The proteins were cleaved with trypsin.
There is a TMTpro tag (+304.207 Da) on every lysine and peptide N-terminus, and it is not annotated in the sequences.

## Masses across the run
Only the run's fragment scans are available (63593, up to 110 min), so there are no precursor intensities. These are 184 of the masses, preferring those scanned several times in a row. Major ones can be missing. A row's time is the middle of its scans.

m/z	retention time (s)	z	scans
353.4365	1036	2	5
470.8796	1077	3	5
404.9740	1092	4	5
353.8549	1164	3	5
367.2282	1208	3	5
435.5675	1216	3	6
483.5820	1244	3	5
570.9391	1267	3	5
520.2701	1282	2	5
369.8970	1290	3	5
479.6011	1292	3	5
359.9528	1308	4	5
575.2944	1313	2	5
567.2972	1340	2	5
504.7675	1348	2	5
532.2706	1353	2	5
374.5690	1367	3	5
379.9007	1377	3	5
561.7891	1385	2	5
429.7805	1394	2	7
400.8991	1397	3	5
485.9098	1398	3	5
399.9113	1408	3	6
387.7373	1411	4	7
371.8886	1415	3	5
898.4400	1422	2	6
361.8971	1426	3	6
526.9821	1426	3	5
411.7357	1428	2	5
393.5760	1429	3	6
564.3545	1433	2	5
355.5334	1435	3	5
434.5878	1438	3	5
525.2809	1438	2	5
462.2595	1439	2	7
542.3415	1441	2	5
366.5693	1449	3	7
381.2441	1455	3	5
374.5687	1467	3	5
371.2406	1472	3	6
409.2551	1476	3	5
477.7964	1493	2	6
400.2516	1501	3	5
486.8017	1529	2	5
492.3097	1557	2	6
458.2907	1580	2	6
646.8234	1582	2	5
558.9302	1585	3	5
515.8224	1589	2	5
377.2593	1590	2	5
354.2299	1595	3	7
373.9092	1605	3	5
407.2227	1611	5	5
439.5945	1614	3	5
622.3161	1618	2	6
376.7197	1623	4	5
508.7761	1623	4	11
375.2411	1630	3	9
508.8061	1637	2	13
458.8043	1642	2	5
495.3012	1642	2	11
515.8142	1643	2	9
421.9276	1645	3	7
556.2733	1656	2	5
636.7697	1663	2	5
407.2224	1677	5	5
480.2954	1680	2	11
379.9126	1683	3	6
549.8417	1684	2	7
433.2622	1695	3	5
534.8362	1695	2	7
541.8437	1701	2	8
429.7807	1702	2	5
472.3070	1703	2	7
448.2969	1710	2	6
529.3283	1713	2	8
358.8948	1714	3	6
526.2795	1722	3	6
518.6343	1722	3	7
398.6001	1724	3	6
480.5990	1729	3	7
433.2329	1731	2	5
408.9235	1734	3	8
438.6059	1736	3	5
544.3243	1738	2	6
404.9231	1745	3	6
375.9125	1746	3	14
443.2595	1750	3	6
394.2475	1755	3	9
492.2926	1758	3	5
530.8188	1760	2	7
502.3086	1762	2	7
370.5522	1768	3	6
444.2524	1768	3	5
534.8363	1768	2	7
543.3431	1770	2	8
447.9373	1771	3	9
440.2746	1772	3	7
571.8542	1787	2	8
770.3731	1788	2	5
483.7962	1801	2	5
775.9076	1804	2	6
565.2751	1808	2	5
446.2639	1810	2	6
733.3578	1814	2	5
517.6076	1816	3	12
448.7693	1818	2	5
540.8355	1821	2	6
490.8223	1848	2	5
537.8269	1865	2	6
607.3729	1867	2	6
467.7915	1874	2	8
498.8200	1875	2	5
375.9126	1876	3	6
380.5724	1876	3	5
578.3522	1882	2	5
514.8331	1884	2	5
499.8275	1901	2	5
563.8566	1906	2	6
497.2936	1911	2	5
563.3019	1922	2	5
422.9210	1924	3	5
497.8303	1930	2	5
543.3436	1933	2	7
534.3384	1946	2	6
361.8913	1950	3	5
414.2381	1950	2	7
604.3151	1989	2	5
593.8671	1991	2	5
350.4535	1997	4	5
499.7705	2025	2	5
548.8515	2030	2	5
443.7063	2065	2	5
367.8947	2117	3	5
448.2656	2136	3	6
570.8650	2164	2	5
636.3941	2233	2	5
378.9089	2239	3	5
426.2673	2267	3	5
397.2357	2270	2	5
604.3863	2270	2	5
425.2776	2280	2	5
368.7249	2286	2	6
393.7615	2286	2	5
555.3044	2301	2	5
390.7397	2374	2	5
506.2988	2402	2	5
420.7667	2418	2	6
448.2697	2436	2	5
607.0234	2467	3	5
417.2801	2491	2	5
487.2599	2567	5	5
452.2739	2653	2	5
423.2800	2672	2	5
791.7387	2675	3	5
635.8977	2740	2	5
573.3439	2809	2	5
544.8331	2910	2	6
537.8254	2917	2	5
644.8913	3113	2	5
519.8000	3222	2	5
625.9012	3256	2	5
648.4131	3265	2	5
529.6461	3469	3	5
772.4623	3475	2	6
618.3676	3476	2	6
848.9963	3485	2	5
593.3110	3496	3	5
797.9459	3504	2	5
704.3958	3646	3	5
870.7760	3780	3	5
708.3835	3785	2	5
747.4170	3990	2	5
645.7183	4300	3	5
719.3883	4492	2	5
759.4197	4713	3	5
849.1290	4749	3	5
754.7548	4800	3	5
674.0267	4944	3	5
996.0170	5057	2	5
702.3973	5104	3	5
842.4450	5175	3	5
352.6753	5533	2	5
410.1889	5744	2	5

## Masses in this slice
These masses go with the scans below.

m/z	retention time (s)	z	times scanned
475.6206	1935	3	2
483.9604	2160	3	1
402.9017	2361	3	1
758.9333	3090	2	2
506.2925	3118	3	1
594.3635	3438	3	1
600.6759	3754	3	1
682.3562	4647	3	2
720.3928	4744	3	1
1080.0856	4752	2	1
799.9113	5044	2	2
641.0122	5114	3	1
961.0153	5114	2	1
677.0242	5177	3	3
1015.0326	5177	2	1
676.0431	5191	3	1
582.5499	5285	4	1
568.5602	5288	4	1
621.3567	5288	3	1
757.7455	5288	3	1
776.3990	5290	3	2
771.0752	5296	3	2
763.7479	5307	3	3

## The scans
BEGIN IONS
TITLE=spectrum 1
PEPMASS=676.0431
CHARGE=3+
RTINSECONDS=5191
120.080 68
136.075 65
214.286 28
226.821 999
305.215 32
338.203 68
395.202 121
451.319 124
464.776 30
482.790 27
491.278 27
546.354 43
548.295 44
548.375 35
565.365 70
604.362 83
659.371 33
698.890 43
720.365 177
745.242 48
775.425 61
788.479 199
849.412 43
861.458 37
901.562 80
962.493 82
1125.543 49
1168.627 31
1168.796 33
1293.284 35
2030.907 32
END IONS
Fragment annotation:
immonium Y 136.075
intact tag 305.215
y3 395.202
b2 546.354
y6 720.365
b4 788.479
y7 849.412
b5 901.562
y8 962.493
y9 1125.543
Possible sequences:
#1 QIEILYIEPIDGYR (0.99)

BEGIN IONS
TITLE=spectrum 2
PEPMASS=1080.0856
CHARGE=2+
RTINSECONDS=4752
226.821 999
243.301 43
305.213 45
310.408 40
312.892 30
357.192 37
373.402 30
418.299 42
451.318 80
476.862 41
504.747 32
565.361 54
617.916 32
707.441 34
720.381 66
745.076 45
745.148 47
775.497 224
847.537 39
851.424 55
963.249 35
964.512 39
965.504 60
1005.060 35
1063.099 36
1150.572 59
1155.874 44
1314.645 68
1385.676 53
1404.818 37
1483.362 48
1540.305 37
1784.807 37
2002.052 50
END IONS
Fragment annotation:
intact tag 305.213
y1 451.318
y2 565.361
b4 720.381
y4 775.497
b5 851.424
b6 964.512
b8 1150.572
Possible sequences:
#1 SAEQMLADYAPLNK (0.99)

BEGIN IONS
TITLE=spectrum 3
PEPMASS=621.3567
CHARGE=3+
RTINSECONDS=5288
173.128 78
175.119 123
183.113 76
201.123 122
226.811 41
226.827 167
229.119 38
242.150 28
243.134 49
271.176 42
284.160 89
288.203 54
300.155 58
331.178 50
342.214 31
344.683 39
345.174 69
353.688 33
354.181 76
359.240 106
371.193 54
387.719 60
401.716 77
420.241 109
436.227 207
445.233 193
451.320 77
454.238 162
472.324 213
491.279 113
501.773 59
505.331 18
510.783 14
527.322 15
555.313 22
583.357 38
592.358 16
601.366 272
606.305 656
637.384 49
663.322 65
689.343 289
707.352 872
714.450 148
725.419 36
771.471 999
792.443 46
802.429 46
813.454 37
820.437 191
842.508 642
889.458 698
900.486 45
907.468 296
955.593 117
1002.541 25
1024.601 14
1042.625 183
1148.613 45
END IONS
Fragment annotation:
internal LS-28 173.128
y1 175.119
internal LS-18 183.113
internal LS 201.123
internal LAG 242.150
internal IE 243.134
y2-17 271.176
y2 288.203
internal GIE 300.155
y3-17 342.214
y3 359.240
internal AGIE 371.193
b1 420.241
y4 472.324
b2 491.279
y5-18 583.357
y5 601.366
b3 606.305
b4-18 689.343
b4 707.352
y6 714.450
y7 771.471
a5 792.443
b5-18 802.429
b5 820.437
y8 842.508
b6-18 889.458
b6 907.468
y9 955.593
b7-18 1002.541
y10 1042.625
b9 1148.613
Possible sequences:
#1 DADTLSLAGIELAIR (0.99)

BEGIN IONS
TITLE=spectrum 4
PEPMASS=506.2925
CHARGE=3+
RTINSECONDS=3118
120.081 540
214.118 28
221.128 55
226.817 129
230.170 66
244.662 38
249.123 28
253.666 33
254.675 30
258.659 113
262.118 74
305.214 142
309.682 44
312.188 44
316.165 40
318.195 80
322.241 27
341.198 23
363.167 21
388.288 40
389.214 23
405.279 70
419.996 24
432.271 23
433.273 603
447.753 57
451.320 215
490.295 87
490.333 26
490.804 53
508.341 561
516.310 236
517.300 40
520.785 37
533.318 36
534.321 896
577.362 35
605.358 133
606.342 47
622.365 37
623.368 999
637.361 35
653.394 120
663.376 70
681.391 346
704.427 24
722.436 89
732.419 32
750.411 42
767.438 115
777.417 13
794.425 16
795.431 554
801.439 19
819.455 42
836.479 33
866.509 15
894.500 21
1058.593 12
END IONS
Fragment annotation:
immonium F 120.081
internal NV 214.118
internal TF-28 221.128
internal TF 249.123
y2^2 254.675
internal FN 262.118
intact tag 305.214
y3^2 312.188
internal TFN 363.167
a1 405.279
b1 433.273
y1 451.320
y2-18 490.333
y2 508.341
b2-18 516.310
b2 534.321
y3-18 605.358
y3-17 606.342
y3 623.368
a3 653.394
b3-18 663.376
b3 681.391
y4-18 704.427
y4 722.436
a4 767.438
b4-18 777.417
b4 795.431
y5-17 819.455
y5 836.479
a5 866.509
b5 894.500
Possible sequences:
#1 QTFNVN(+0.98)GK (0.99)

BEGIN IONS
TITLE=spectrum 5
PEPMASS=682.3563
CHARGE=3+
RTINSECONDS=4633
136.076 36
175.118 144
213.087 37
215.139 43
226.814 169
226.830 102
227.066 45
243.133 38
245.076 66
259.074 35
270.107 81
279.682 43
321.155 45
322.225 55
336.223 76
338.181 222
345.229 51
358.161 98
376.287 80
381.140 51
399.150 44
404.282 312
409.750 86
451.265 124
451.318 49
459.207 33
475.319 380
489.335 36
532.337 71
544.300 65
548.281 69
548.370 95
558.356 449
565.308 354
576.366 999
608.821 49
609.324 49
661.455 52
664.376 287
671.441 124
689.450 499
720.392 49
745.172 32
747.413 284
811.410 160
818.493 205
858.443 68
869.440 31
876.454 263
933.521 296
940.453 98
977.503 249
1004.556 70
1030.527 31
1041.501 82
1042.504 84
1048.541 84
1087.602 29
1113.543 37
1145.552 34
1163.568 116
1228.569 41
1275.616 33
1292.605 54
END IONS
Fragment annotation:
immonium Y 136.076
y1 175.118
internal TL 215.139
internal ED-18 227.066
internal LE 243.133
internal ED 245.076
y2-17 321.155
y2 338.181
internal LED 358.161
a1 376.287
b1 404.282
y3 451.265
internal TLED 459.207
b2 475.319
y4-17 548.281
a3 548.370
b3-18 558.356
y4 565.308
b3 576.366
a4 661.455
y5 664.376
b4-18 671.441
b4 689.450
y6-64 747.413
y6 811.410
b5 818.493
y7-64 876.454
b6 933.521
y7 940.453
y8-64 977.503
b7 1004.556
y8 1041.501
y8 M+1 1042.504
y9-64 1048.541
b8-18 1087.602
y10-64 1163.568
y11-64 1292.605
Possible sequences:
#1 VATLEDATEM(+15.99)VNLYR (0.99)

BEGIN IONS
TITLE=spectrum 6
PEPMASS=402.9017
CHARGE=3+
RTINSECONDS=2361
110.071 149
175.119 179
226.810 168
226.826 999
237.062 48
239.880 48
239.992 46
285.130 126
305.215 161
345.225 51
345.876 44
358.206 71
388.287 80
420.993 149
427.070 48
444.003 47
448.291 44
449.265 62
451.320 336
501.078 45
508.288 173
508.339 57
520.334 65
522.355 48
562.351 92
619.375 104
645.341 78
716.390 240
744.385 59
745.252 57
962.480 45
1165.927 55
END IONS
Fragment annotation:
immonium H 110.071
y1 175.119
intact tag 305.215
y3 345.225
b2 449.265
y4 508.288
b3 562.351
y5 645.341
Possible sequences:
#1 SGLHYAVR (0.90)

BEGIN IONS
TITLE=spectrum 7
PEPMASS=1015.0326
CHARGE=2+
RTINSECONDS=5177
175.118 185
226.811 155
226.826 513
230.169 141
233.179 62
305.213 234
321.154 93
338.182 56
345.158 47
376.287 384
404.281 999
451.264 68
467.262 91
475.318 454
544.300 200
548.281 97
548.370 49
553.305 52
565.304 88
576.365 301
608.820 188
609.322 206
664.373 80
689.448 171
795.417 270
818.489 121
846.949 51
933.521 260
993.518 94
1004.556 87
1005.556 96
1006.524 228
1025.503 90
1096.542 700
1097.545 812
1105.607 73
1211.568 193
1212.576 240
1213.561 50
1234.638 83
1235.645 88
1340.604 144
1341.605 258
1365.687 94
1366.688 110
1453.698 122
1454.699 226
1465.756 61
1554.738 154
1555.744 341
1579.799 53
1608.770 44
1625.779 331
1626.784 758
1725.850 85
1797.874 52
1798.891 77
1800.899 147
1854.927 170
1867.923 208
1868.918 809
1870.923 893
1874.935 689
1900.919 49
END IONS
Relative to scan 5, the neutral mass is about 16.00 Da lighter. Shared peaks include scan 5's b5, b6, b7, y1, y2, y3, y4 and y5. Moved by the same mass: scan 5's y6 to 795.417, y8 to 1025.503.
Fragment annotation:
y1 175.118
intact tag 305.213
y2-17 321.154
y2 338.182
internal MVN 345.158
a1 376.287
b1 404.281
y3 451.264
b2 475.318
y4-17 548.281
a3 548.370
y4 565.304
b3 576.365
y5 664.373
b4 689.448
y6 795.417
b5 818.489
b6 933.521
b7 1004.556
b7 M+1 1005.556
p-17^2 1006.524
y8 1025.503
y9 1096.542
y9 M+1 1097.545
b8 1105.607
y10 1211.568
y10 M+1 1212.576
b9 1234.638
b9 M+1 1235.645
y11 1340.604
b10 1365.687
b10 M+1 1366.688
y12 1453.698
y13 1554.738
y14-17 1608.770
y14 1625.779
b14 1854.927
Possible sequences:
#1 VATLEDATEMVNLYR (0.99)

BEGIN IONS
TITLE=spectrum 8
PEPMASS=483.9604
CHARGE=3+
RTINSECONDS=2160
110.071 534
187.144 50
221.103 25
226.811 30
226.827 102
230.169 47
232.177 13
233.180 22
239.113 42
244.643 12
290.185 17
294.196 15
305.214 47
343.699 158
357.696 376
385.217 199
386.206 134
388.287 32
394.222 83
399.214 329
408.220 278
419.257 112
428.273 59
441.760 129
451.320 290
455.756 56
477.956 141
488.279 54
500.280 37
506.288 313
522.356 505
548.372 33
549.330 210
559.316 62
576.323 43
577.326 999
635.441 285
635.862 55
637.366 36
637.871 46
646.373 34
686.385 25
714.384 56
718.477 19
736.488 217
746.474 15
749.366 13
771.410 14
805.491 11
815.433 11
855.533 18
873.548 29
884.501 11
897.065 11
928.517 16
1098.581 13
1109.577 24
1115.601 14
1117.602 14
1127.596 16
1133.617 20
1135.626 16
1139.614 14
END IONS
Fragment annotation:
immonium H 110.071
internal HT-18 221.103
internal HT 239.113
intact tag 305.214
b4^2 357.696
b5-18^2 399.214
b5^2 408.220
b1 419.257
y5-18^2 428.273
y1 451.320
b6-18^2 455.756
p-18^3 477.956
b2-18 488.279
b7^2 500.280
b2 506.288
y2 522.356
a3 549.330
b3-18 559.316
b3 577.326
y3 635.441
a4 686.385
b4 714.384
y4-18 718.477
y4 736.488
b5 815.433
y5-18 855.533
y5 873.548
b6 928.517
Possible sequences:
#1 NSAHTLAK (0.99)

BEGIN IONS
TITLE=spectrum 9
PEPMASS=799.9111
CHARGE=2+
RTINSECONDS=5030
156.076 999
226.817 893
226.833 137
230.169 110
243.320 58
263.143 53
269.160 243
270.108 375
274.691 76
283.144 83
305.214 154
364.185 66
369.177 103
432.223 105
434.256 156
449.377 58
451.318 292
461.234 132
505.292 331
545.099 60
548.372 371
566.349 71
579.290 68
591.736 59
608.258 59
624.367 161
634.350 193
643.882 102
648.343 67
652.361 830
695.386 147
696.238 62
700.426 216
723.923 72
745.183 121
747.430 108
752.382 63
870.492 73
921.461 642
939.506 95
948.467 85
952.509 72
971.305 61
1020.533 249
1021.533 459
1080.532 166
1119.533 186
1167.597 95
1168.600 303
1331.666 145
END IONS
Fragment annotation:
y1 156.076
y2 269.160
internal PGD 270.108
intact tag 305.214
internal PGDV 369.177
y3 432.223
b1 434.256
b2 505.292
y4 579.290
a3 624.367
b3-18 634.350
b3 652.361
b6 921.461
b7 1020.533
b8 1167.597
Possible sequences:
#1 EAFPGDVFYLH (0.99)

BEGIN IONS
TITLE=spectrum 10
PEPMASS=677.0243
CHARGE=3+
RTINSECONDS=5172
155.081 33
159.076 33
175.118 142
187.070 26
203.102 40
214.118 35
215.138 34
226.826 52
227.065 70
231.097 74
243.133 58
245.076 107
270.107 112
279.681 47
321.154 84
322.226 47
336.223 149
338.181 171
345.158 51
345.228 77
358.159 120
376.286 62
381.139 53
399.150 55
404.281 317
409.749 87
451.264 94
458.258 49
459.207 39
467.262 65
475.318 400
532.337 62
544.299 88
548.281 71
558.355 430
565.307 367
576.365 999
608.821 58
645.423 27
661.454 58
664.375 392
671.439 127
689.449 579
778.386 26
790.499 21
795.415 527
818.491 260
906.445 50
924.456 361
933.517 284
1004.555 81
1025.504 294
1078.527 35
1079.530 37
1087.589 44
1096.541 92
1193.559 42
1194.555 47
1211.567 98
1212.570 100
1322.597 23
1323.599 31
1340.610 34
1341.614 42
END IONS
The same neutral mass as scan 7, at another charge and at about the same time. The peaks in common include that scan's y3, y4, y5, y6, y8, y9, y10 and y11.
Fragment annotation:
internal DA-28 159.076
y1 175.118
internal DA 187.070
internal TE-28 203.102
internal VN 214.118
internal TL 215.138
internal ED-18 227.065
internal TE 231.097
internal LE 243.133
internal ED 245.076
y2-17 321.154
y2 338.181
internal MVN 345.158
internal LED 358.159
a1 376.286
b1 404.281
y3 451.264
internal TLED 459.207
b2 475.318
y4-17 548.281
b3-18 558.355
y4 565.307
b3 576.365
a4 661.454
y5 664.375
b4-18 671.439
b4 689.449
y6-17 778.386
a5 790.499
y6 795.415
b5 818.491
y7-18 906.445
y7 924.456
b6 933.517
b7 1004.555
y8 1025.504
y9-18 1078.527
y9-18 M+1 1079.530
b8-18 1087.589
y9 1096.541
y10-18 1193.559
y10-18 M+1 1194.555
y10 1211.567
y10 M+1 1212.570
y11-18 1322.597
y11-18 M+1 1323.599
y11 1340.610
y11 M+1 1341.614
Possible sequences:
#1 VATLEDATEMVNLYR (0.99)

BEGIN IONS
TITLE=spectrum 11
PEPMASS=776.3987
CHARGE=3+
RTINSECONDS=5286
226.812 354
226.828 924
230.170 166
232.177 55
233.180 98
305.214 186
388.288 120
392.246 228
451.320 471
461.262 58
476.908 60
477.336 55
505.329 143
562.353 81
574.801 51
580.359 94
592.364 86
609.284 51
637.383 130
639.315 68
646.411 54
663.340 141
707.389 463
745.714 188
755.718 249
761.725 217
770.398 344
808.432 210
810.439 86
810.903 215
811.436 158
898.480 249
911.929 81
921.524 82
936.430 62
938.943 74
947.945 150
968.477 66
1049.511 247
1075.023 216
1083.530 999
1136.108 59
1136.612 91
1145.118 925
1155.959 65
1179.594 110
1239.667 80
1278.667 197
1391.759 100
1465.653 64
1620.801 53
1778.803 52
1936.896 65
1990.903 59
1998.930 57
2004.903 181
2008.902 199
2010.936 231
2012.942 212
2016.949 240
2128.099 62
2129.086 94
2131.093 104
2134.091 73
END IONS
Fragment annotation: nothing assigned
Possible sequences: not identified

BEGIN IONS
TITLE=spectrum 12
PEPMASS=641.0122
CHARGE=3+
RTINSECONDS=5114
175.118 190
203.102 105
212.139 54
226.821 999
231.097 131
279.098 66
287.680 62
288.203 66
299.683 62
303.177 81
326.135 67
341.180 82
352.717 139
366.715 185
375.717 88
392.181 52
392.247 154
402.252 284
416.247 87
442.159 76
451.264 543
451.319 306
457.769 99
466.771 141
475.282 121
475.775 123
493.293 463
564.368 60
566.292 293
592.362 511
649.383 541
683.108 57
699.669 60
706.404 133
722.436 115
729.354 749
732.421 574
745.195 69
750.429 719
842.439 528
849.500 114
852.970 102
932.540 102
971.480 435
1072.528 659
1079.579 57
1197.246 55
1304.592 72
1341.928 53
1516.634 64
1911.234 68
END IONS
Fragment annotation:
y1 175.118
internal TE-28 203.102
internal TE 231.097
internal YD 279.098
y2 288.203
internal IYD 392.181
b1 392.247
internal YDY 442.159
y3 451.264
b2-18 475.282
b2 493.293
a3 564.368
y4 566.292
b3 592.362
b4 649.383
a5 722.436
y5 729.354
b5-18 732.421
b5 750.429
y6 842.439
b6 849.500
b7-18 932.540
y7 971.480
y8 1072.528
b8 1079.579
Possible sequences:
#1 STVGTVTEIYDYLR (0.99)

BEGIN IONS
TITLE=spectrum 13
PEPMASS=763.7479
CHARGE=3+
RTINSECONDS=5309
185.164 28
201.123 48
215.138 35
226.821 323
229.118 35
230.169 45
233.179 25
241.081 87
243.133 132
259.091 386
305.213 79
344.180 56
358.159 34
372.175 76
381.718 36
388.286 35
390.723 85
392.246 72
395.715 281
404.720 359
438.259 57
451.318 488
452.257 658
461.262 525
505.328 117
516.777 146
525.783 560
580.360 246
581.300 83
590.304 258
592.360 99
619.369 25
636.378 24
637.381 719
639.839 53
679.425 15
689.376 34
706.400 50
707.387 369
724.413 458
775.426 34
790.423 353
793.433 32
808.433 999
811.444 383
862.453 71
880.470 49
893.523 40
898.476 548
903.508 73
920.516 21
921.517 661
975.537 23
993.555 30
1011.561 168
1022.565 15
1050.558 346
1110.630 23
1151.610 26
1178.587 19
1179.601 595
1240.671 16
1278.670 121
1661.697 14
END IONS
Fragment annotation:
internal LS 201.123
internal TL 215.138
internal EV 229.118
internal EE-18 241.081
internal LE 243.133
internal EE 259.091
intact tag 305.213
internal TLE 344.180
internal EEV 358.159
internal LEE 372.175
b1 392.246
y1 451.318
b2 505.328
y2 580.360
b3 592.360
y3-18 619.369
y3 637.381
b4-18 689.376
y4-18 706.400
b4 707.387
y4 724.413
b5-18 790.423
y5-18 793.433
b5 808.433
y5 811.444
y6-18 880.470
a6 893.523
y6 898.476
b6-18 903.508
b6 921.517
y7-18 993.555
y7 1011.561
a7 1022.565
b7 1050.558
y8 1110.630
a8 1151.610
b8 1179.601
b9 1278.670
Possible sequences:
#1 SLSDTLEEVLSSSGEK (0.99)

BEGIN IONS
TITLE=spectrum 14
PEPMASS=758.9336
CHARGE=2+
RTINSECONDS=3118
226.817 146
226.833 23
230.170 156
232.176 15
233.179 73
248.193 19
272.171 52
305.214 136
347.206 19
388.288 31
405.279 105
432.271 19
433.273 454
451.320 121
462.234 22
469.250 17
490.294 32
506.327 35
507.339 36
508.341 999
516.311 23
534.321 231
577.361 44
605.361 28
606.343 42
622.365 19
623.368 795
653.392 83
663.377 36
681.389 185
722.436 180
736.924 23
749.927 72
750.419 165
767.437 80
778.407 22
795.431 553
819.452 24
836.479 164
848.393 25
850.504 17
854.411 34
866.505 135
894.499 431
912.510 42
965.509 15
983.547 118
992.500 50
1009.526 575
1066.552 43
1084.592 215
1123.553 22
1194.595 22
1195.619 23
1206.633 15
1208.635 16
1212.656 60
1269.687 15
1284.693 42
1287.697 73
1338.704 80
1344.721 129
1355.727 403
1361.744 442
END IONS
The same neutral mass as scan 4, in a different charge state and at about the same time. The peaks in common include scan 4's b3, b4, b5, y1, y2, y3, y4 and y5.
Fragment annotation:
intact tag 305.214
a1 405.279
b1 433.273
y1 451.320
internal TFNV 462.234
a2 506.327
y2 508.341
b2-18 516.311
b2 534.321
y3-18 605.361
y3-17 606.343
y3 623.368
a3 653.392
b3-18 663.377
b3 681.389
y4 722.436
p-18^2 749.927
p-17^2 750.419
a4 767.437
b4-17 778.407
b4 795.431
y5-17 819.452
y5 836.479
a5 866.505
b5 894.499
y6 983.547
b6-17 992.500
b6 1009.526
b7 1066.552
y7 1084.592
Possible sequences:
#1 QTFNVN(+0.98)GK (0.99)

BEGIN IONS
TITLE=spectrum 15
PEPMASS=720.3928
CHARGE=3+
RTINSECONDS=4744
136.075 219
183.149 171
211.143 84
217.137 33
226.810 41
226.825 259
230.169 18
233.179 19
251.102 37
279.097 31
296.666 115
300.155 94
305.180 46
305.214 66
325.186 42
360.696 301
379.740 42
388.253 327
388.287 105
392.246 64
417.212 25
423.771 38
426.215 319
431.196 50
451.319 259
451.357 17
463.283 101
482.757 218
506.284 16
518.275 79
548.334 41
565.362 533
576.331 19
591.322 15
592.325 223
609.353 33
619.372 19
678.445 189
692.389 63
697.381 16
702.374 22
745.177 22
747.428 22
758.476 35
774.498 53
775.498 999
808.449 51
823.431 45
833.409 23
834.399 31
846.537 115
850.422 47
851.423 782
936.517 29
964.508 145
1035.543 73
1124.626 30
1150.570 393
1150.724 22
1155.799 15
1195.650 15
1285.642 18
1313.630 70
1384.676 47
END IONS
Same neutral mass as scan 2, at another charge and at about the same time. Shared peaks include that scan's b5, b6, b8, y1, y2 and y4.
Fragment annotation:
immonium Y 136.075
internal PL-28 183.149
internal PL 211.143
internal DY-28 251.102
internal DY 279.097
internal LAD 300.155
intact tag 305.214
internal PLN 325.186
y4-17^2 379.740
y4^2 388.253
b1 392.246
y5^2 423.771
internal MLAD 431.196
y1 451.319
b2 463.283
y2-17 548.334
y2 565.362
b3 592.325
y3 678.445
b4-18 702.374
y4-17 758.476
y4 775.498
a5 823.431
b5-18 833.409
b5-17 834.399
y5 846.537
b5 851.423
a6 936.517
b6 964.508
b7 1035.543
y7 1124.626
b8 1150.570
a9 1285.642
b9 1313.630
b10 1384.676
Possible sequences:
#1 SAEQMLADYAPLNK (0.99)

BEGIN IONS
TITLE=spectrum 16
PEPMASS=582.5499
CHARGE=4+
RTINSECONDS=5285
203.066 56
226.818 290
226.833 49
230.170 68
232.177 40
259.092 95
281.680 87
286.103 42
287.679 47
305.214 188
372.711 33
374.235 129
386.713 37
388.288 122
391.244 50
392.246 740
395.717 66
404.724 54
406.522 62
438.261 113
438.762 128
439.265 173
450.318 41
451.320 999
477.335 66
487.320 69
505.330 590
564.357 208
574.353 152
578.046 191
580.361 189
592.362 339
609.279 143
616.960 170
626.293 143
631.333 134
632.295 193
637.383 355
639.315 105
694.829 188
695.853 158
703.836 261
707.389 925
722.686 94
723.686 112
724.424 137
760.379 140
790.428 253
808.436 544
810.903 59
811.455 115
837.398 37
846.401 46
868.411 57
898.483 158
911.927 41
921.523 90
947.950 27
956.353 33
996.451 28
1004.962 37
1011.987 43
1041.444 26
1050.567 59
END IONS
Relative to scan 13, the neutral mass is about 37.95 Da heavier. The peaks in common include scan 13's b6, b7, y1, y2, y3, y4, y5 and y6.
Fragment annotation:
internal SD 203.066
y2-18^2 281.680
intact tag 305.214
b1 392.246
y1 451.320
a2 477.335
b2-18 487.320
b2 505.330
b3-18 574.353
p-18^4 578.046
y2 580.361
b3 592.362
y3 637.383
y9^2 639.315
y10-18^2 694.829
y10^2 703.836
b4 707.389
y4 724.424
y11^2 760.379
b5-18 790.428
b5 808.436
y12^2 810.903
y5 811.455
y13^2 868.411
y6 898.483
y14^2 911.927
b6 921.523
b7 1050.567
Possible sequences:
#1 SLSDTLEEVLSSSGEK with a calcium ion in place of two protons (+37.947 Da) (unlocalised) (0.90)

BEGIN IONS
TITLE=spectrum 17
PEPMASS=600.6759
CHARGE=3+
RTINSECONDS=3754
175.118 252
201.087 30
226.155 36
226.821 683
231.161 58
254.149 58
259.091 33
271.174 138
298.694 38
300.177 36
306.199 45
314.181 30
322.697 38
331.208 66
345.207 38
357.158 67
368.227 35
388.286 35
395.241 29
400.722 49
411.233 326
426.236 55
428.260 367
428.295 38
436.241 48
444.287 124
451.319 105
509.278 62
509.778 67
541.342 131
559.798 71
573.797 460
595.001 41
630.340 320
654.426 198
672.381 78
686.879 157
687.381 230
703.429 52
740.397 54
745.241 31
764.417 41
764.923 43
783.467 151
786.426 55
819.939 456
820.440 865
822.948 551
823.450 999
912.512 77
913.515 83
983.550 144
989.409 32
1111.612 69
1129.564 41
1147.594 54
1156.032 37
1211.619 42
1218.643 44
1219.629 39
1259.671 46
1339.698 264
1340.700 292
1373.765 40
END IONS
Fragment annotation:
y1 175.118
b1^2 231.161
internal PGV 254.149
y5^2 271.174
y3-17 314.181
y3 331.208
b3^2 345.207
internal PMQ 357.158
b4-17^2 400.722
y4-17 411.233
y4 428.260
b5-17^2 436.241
b6^2 509.278
b6^2 M+1 509.778
y5 541.342
b7^2 573.797
p-17^3 595.001
b8^2 630.340
y6 654.426
b3-17 672.381
b9^2 686.879
b9^2 M+1 687.381
y7 783.467
y8 912.512
y8 M+1 913.515
y9 983.550
y10 1111.612
b7-17 1129.564
b8 1259.671
y12 1339.698
y12 M+1 1340.700
Possible sequences:
#1 RPMQAEELLPGVR (0.99)

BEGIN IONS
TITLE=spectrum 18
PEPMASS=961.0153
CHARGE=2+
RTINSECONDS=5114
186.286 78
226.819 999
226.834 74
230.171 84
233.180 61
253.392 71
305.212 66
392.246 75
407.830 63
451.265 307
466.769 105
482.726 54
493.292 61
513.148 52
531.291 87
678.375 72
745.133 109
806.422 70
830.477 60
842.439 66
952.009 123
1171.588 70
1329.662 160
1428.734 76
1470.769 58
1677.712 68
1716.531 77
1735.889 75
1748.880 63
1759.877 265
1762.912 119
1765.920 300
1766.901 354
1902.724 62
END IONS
Same neutral mass as scan 12, in a different charge state and at about the same time. The peaks in common include scan 12's b1, b2, y3 and y6.
Fragment annotation:
intact tag 305.212
b1 392.246
y3 451.265
b2 493.292
y6 842.439
p-18^2 952.009
y9 1171.588
y11 1329.662
y12 1428.734
b11 1470.769
Possible sequences:
#1 STVGTVTEIYDYLR (0.90)

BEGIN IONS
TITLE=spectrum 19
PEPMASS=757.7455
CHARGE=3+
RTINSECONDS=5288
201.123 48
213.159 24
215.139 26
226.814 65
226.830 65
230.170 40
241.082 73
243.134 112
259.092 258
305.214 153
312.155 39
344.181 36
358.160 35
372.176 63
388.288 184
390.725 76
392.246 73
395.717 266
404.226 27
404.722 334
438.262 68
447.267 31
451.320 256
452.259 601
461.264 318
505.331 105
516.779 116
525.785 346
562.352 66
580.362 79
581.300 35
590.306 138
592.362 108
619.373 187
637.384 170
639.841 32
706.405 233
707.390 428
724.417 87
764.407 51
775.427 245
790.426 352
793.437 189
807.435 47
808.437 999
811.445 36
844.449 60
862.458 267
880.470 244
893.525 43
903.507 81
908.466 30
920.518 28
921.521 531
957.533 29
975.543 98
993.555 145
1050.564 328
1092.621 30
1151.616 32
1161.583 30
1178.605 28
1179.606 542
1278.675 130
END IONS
Fragment annotation: nothing assigned
Possible sequences: unassigned

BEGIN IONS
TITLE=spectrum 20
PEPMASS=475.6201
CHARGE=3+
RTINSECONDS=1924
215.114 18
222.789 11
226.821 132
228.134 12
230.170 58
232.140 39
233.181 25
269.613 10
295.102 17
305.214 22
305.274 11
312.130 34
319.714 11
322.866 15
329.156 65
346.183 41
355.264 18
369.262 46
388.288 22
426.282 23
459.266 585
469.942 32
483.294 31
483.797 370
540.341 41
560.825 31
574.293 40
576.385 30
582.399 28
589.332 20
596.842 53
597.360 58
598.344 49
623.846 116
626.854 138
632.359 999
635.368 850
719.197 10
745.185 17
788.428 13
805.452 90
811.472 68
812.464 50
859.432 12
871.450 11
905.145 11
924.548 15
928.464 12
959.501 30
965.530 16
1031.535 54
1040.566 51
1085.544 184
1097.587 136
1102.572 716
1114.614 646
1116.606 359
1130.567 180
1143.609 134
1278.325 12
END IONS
Fragment annotation:
y2-17 215.114
y2 232.140
intact tag 305.214
y3-17 329.156
y3 346.183
b1^2 369.262
b2^2 426.282
y4 459.266
p-17^3 469.942
b3^2 483.797
b4^2 540.341
y5 574.293
b5^2 597.360
Possible sequences:
#1 KNDINGR (0.99)

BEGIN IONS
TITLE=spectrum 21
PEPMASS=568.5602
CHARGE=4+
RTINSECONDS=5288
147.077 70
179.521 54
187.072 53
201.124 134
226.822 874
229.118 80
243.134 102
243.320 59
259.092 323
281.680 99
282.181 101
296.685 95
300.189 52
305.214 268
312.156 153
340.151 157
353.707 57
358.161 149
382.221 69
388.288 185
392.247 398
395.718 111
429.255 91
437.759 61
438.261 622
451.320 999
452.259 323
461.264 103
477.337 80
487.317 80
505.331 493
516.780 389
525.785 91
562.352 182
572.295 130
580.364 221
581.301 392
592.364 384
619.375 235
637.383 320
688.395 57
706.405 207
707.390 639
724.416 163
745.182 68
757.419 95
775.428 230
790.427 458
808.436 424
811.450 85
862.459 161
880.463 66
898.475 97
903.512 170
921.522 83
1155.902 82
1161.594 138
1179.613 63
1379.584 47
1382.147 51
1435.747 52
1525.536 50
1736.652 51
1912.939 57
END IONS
Fragment annotation: nothing assigned
Possible sequences: unidentified

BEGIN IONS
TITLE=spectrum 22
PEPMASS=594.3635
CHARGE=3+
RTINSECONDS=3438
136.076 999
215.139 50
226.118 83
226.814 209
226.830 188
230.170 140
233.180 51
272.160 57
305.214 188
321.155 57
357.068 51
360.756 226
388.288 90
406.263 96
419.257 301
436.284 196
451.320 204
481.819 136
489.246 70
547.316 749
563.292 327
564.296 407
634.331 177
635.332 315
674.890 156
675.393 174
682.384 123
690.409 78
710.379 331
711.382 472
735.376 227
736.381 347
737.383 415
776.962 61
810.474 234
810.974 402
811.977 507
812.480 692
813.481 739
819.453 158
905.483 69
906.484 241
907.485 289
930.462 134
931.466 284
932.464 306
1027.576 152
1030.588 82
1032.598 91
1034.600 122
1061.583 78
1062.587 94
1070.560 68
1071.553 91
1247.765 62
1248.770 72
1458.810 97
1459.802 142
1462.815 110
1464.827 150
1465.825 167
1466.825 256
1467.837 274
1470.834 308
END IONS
Fragment annotation:
intact tag 305.214
y3^2 360.756
b1 406.263
y1 451.320
y5^2 481.819
b4 690.409
b5 819.453
b7 1061.583
b7 M+1 1062.587
y8 1247.765
y8 M+1 1248.770
Possible sequences:
#1 TQGVELEIRK (0.90)
Apparently also in the isolation window: NQYYGITAGPAYR [z=3] - b2 547.316, y5 563.292, y6 634.331, b3 710.379, y7 735.376, y9 905.483, b5 930.462

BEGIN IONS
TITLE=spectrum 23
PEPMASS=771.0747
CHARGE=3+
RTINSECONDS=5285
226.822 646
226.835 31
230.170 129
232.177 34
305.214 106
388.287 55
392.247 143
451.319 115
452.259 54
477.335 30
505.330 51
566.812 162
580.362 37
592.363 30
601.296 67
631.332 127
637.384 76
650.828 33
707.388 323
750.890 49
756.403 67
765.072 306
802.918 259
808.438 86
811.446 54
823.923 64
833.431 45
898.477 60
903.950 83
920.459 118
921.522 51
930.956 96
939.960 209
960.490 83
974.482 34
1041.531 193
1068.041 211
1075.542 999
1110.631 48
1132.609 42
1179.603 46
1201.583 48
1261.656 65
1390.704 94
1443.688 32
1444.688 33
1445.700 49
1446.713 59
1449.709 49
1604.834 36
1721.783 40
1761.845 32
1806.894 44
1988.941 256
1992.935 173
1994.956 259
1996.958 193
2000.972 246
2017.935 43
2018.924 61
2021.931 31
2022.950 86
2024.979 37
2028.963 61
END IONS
Relative to scan 13, the neutral mass is about 21.98 Da heavier. The peaks in common include that scan's b5, b6, y1, y2, y3, y5, y6 and y8. Moved by the same mass: scan 13's b8 to 1201.583.
Fragment annotation:
intact tag 305.214
b1 392.247
y1 451.319
a2 477.335
b2 505.330
y2 580.362
b3 592.363
y9^2 631.332
y3 637.384
b4 707.388
p-18^3 765.072
y12^2 802.918
b5 808.438
y5 811.446
y6 898.477
y14^2 903.950
b6 921.522
y15^2 960.490
y8 1110.631
b8 1201.583
y9 1261.656
y10 1390.704
y12 1604.834
y14 1806.894
Possible sequences:
#1 SLSDTLEEVLSSSGEK with a sodium ion in place of a proton (+21.982 Da); the site is not settled (0.90)

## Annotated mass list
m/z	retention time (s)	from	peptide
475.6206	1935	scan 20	KNDINGR
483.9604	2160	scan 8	NSAHTLAK
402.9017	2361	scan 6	SGLHYAVR
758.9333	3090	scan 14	QTFNVN(+0.98)GK
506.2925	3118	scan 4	QTFNVN(+0.98)GK
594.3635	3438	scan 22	TQGVELEIRK
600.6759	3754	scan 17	RPMQAEELLPGVR
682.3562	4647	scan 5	VATLEDATEM(+15.99)VNLYR
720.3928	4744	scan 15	SAEQMLADYAPLNK
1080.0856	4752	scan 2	SAEQMLADYAPLNK
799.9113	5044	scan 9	EAFPGDVFYLH
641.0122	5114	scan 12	STVGTVTEIYDYLR
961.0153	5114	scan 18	STVGTVTEIYDYLR
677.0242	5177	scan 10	VATLEDATEMVNLYR
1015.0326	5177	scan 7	VATLEDATEMVNLYR
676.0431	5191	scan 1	QIEILYIEPIDGYR
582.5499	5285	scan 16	SLSDTLEEVLSSSGEK with a calcium ion in place of two protons (+37.947 Da) (unlocalised)
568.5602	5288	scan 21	no label
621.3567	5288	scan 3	DADTLSLAGIELAIR
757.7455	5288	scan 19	no label
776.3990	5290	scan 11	no label
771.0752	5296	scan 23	SLSDTLEEVLSSSGEK with a sodium ion in place of a proton (+21.982 Da); the site is not settled
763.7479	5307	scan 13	SLSDTLEEVLSSSGEK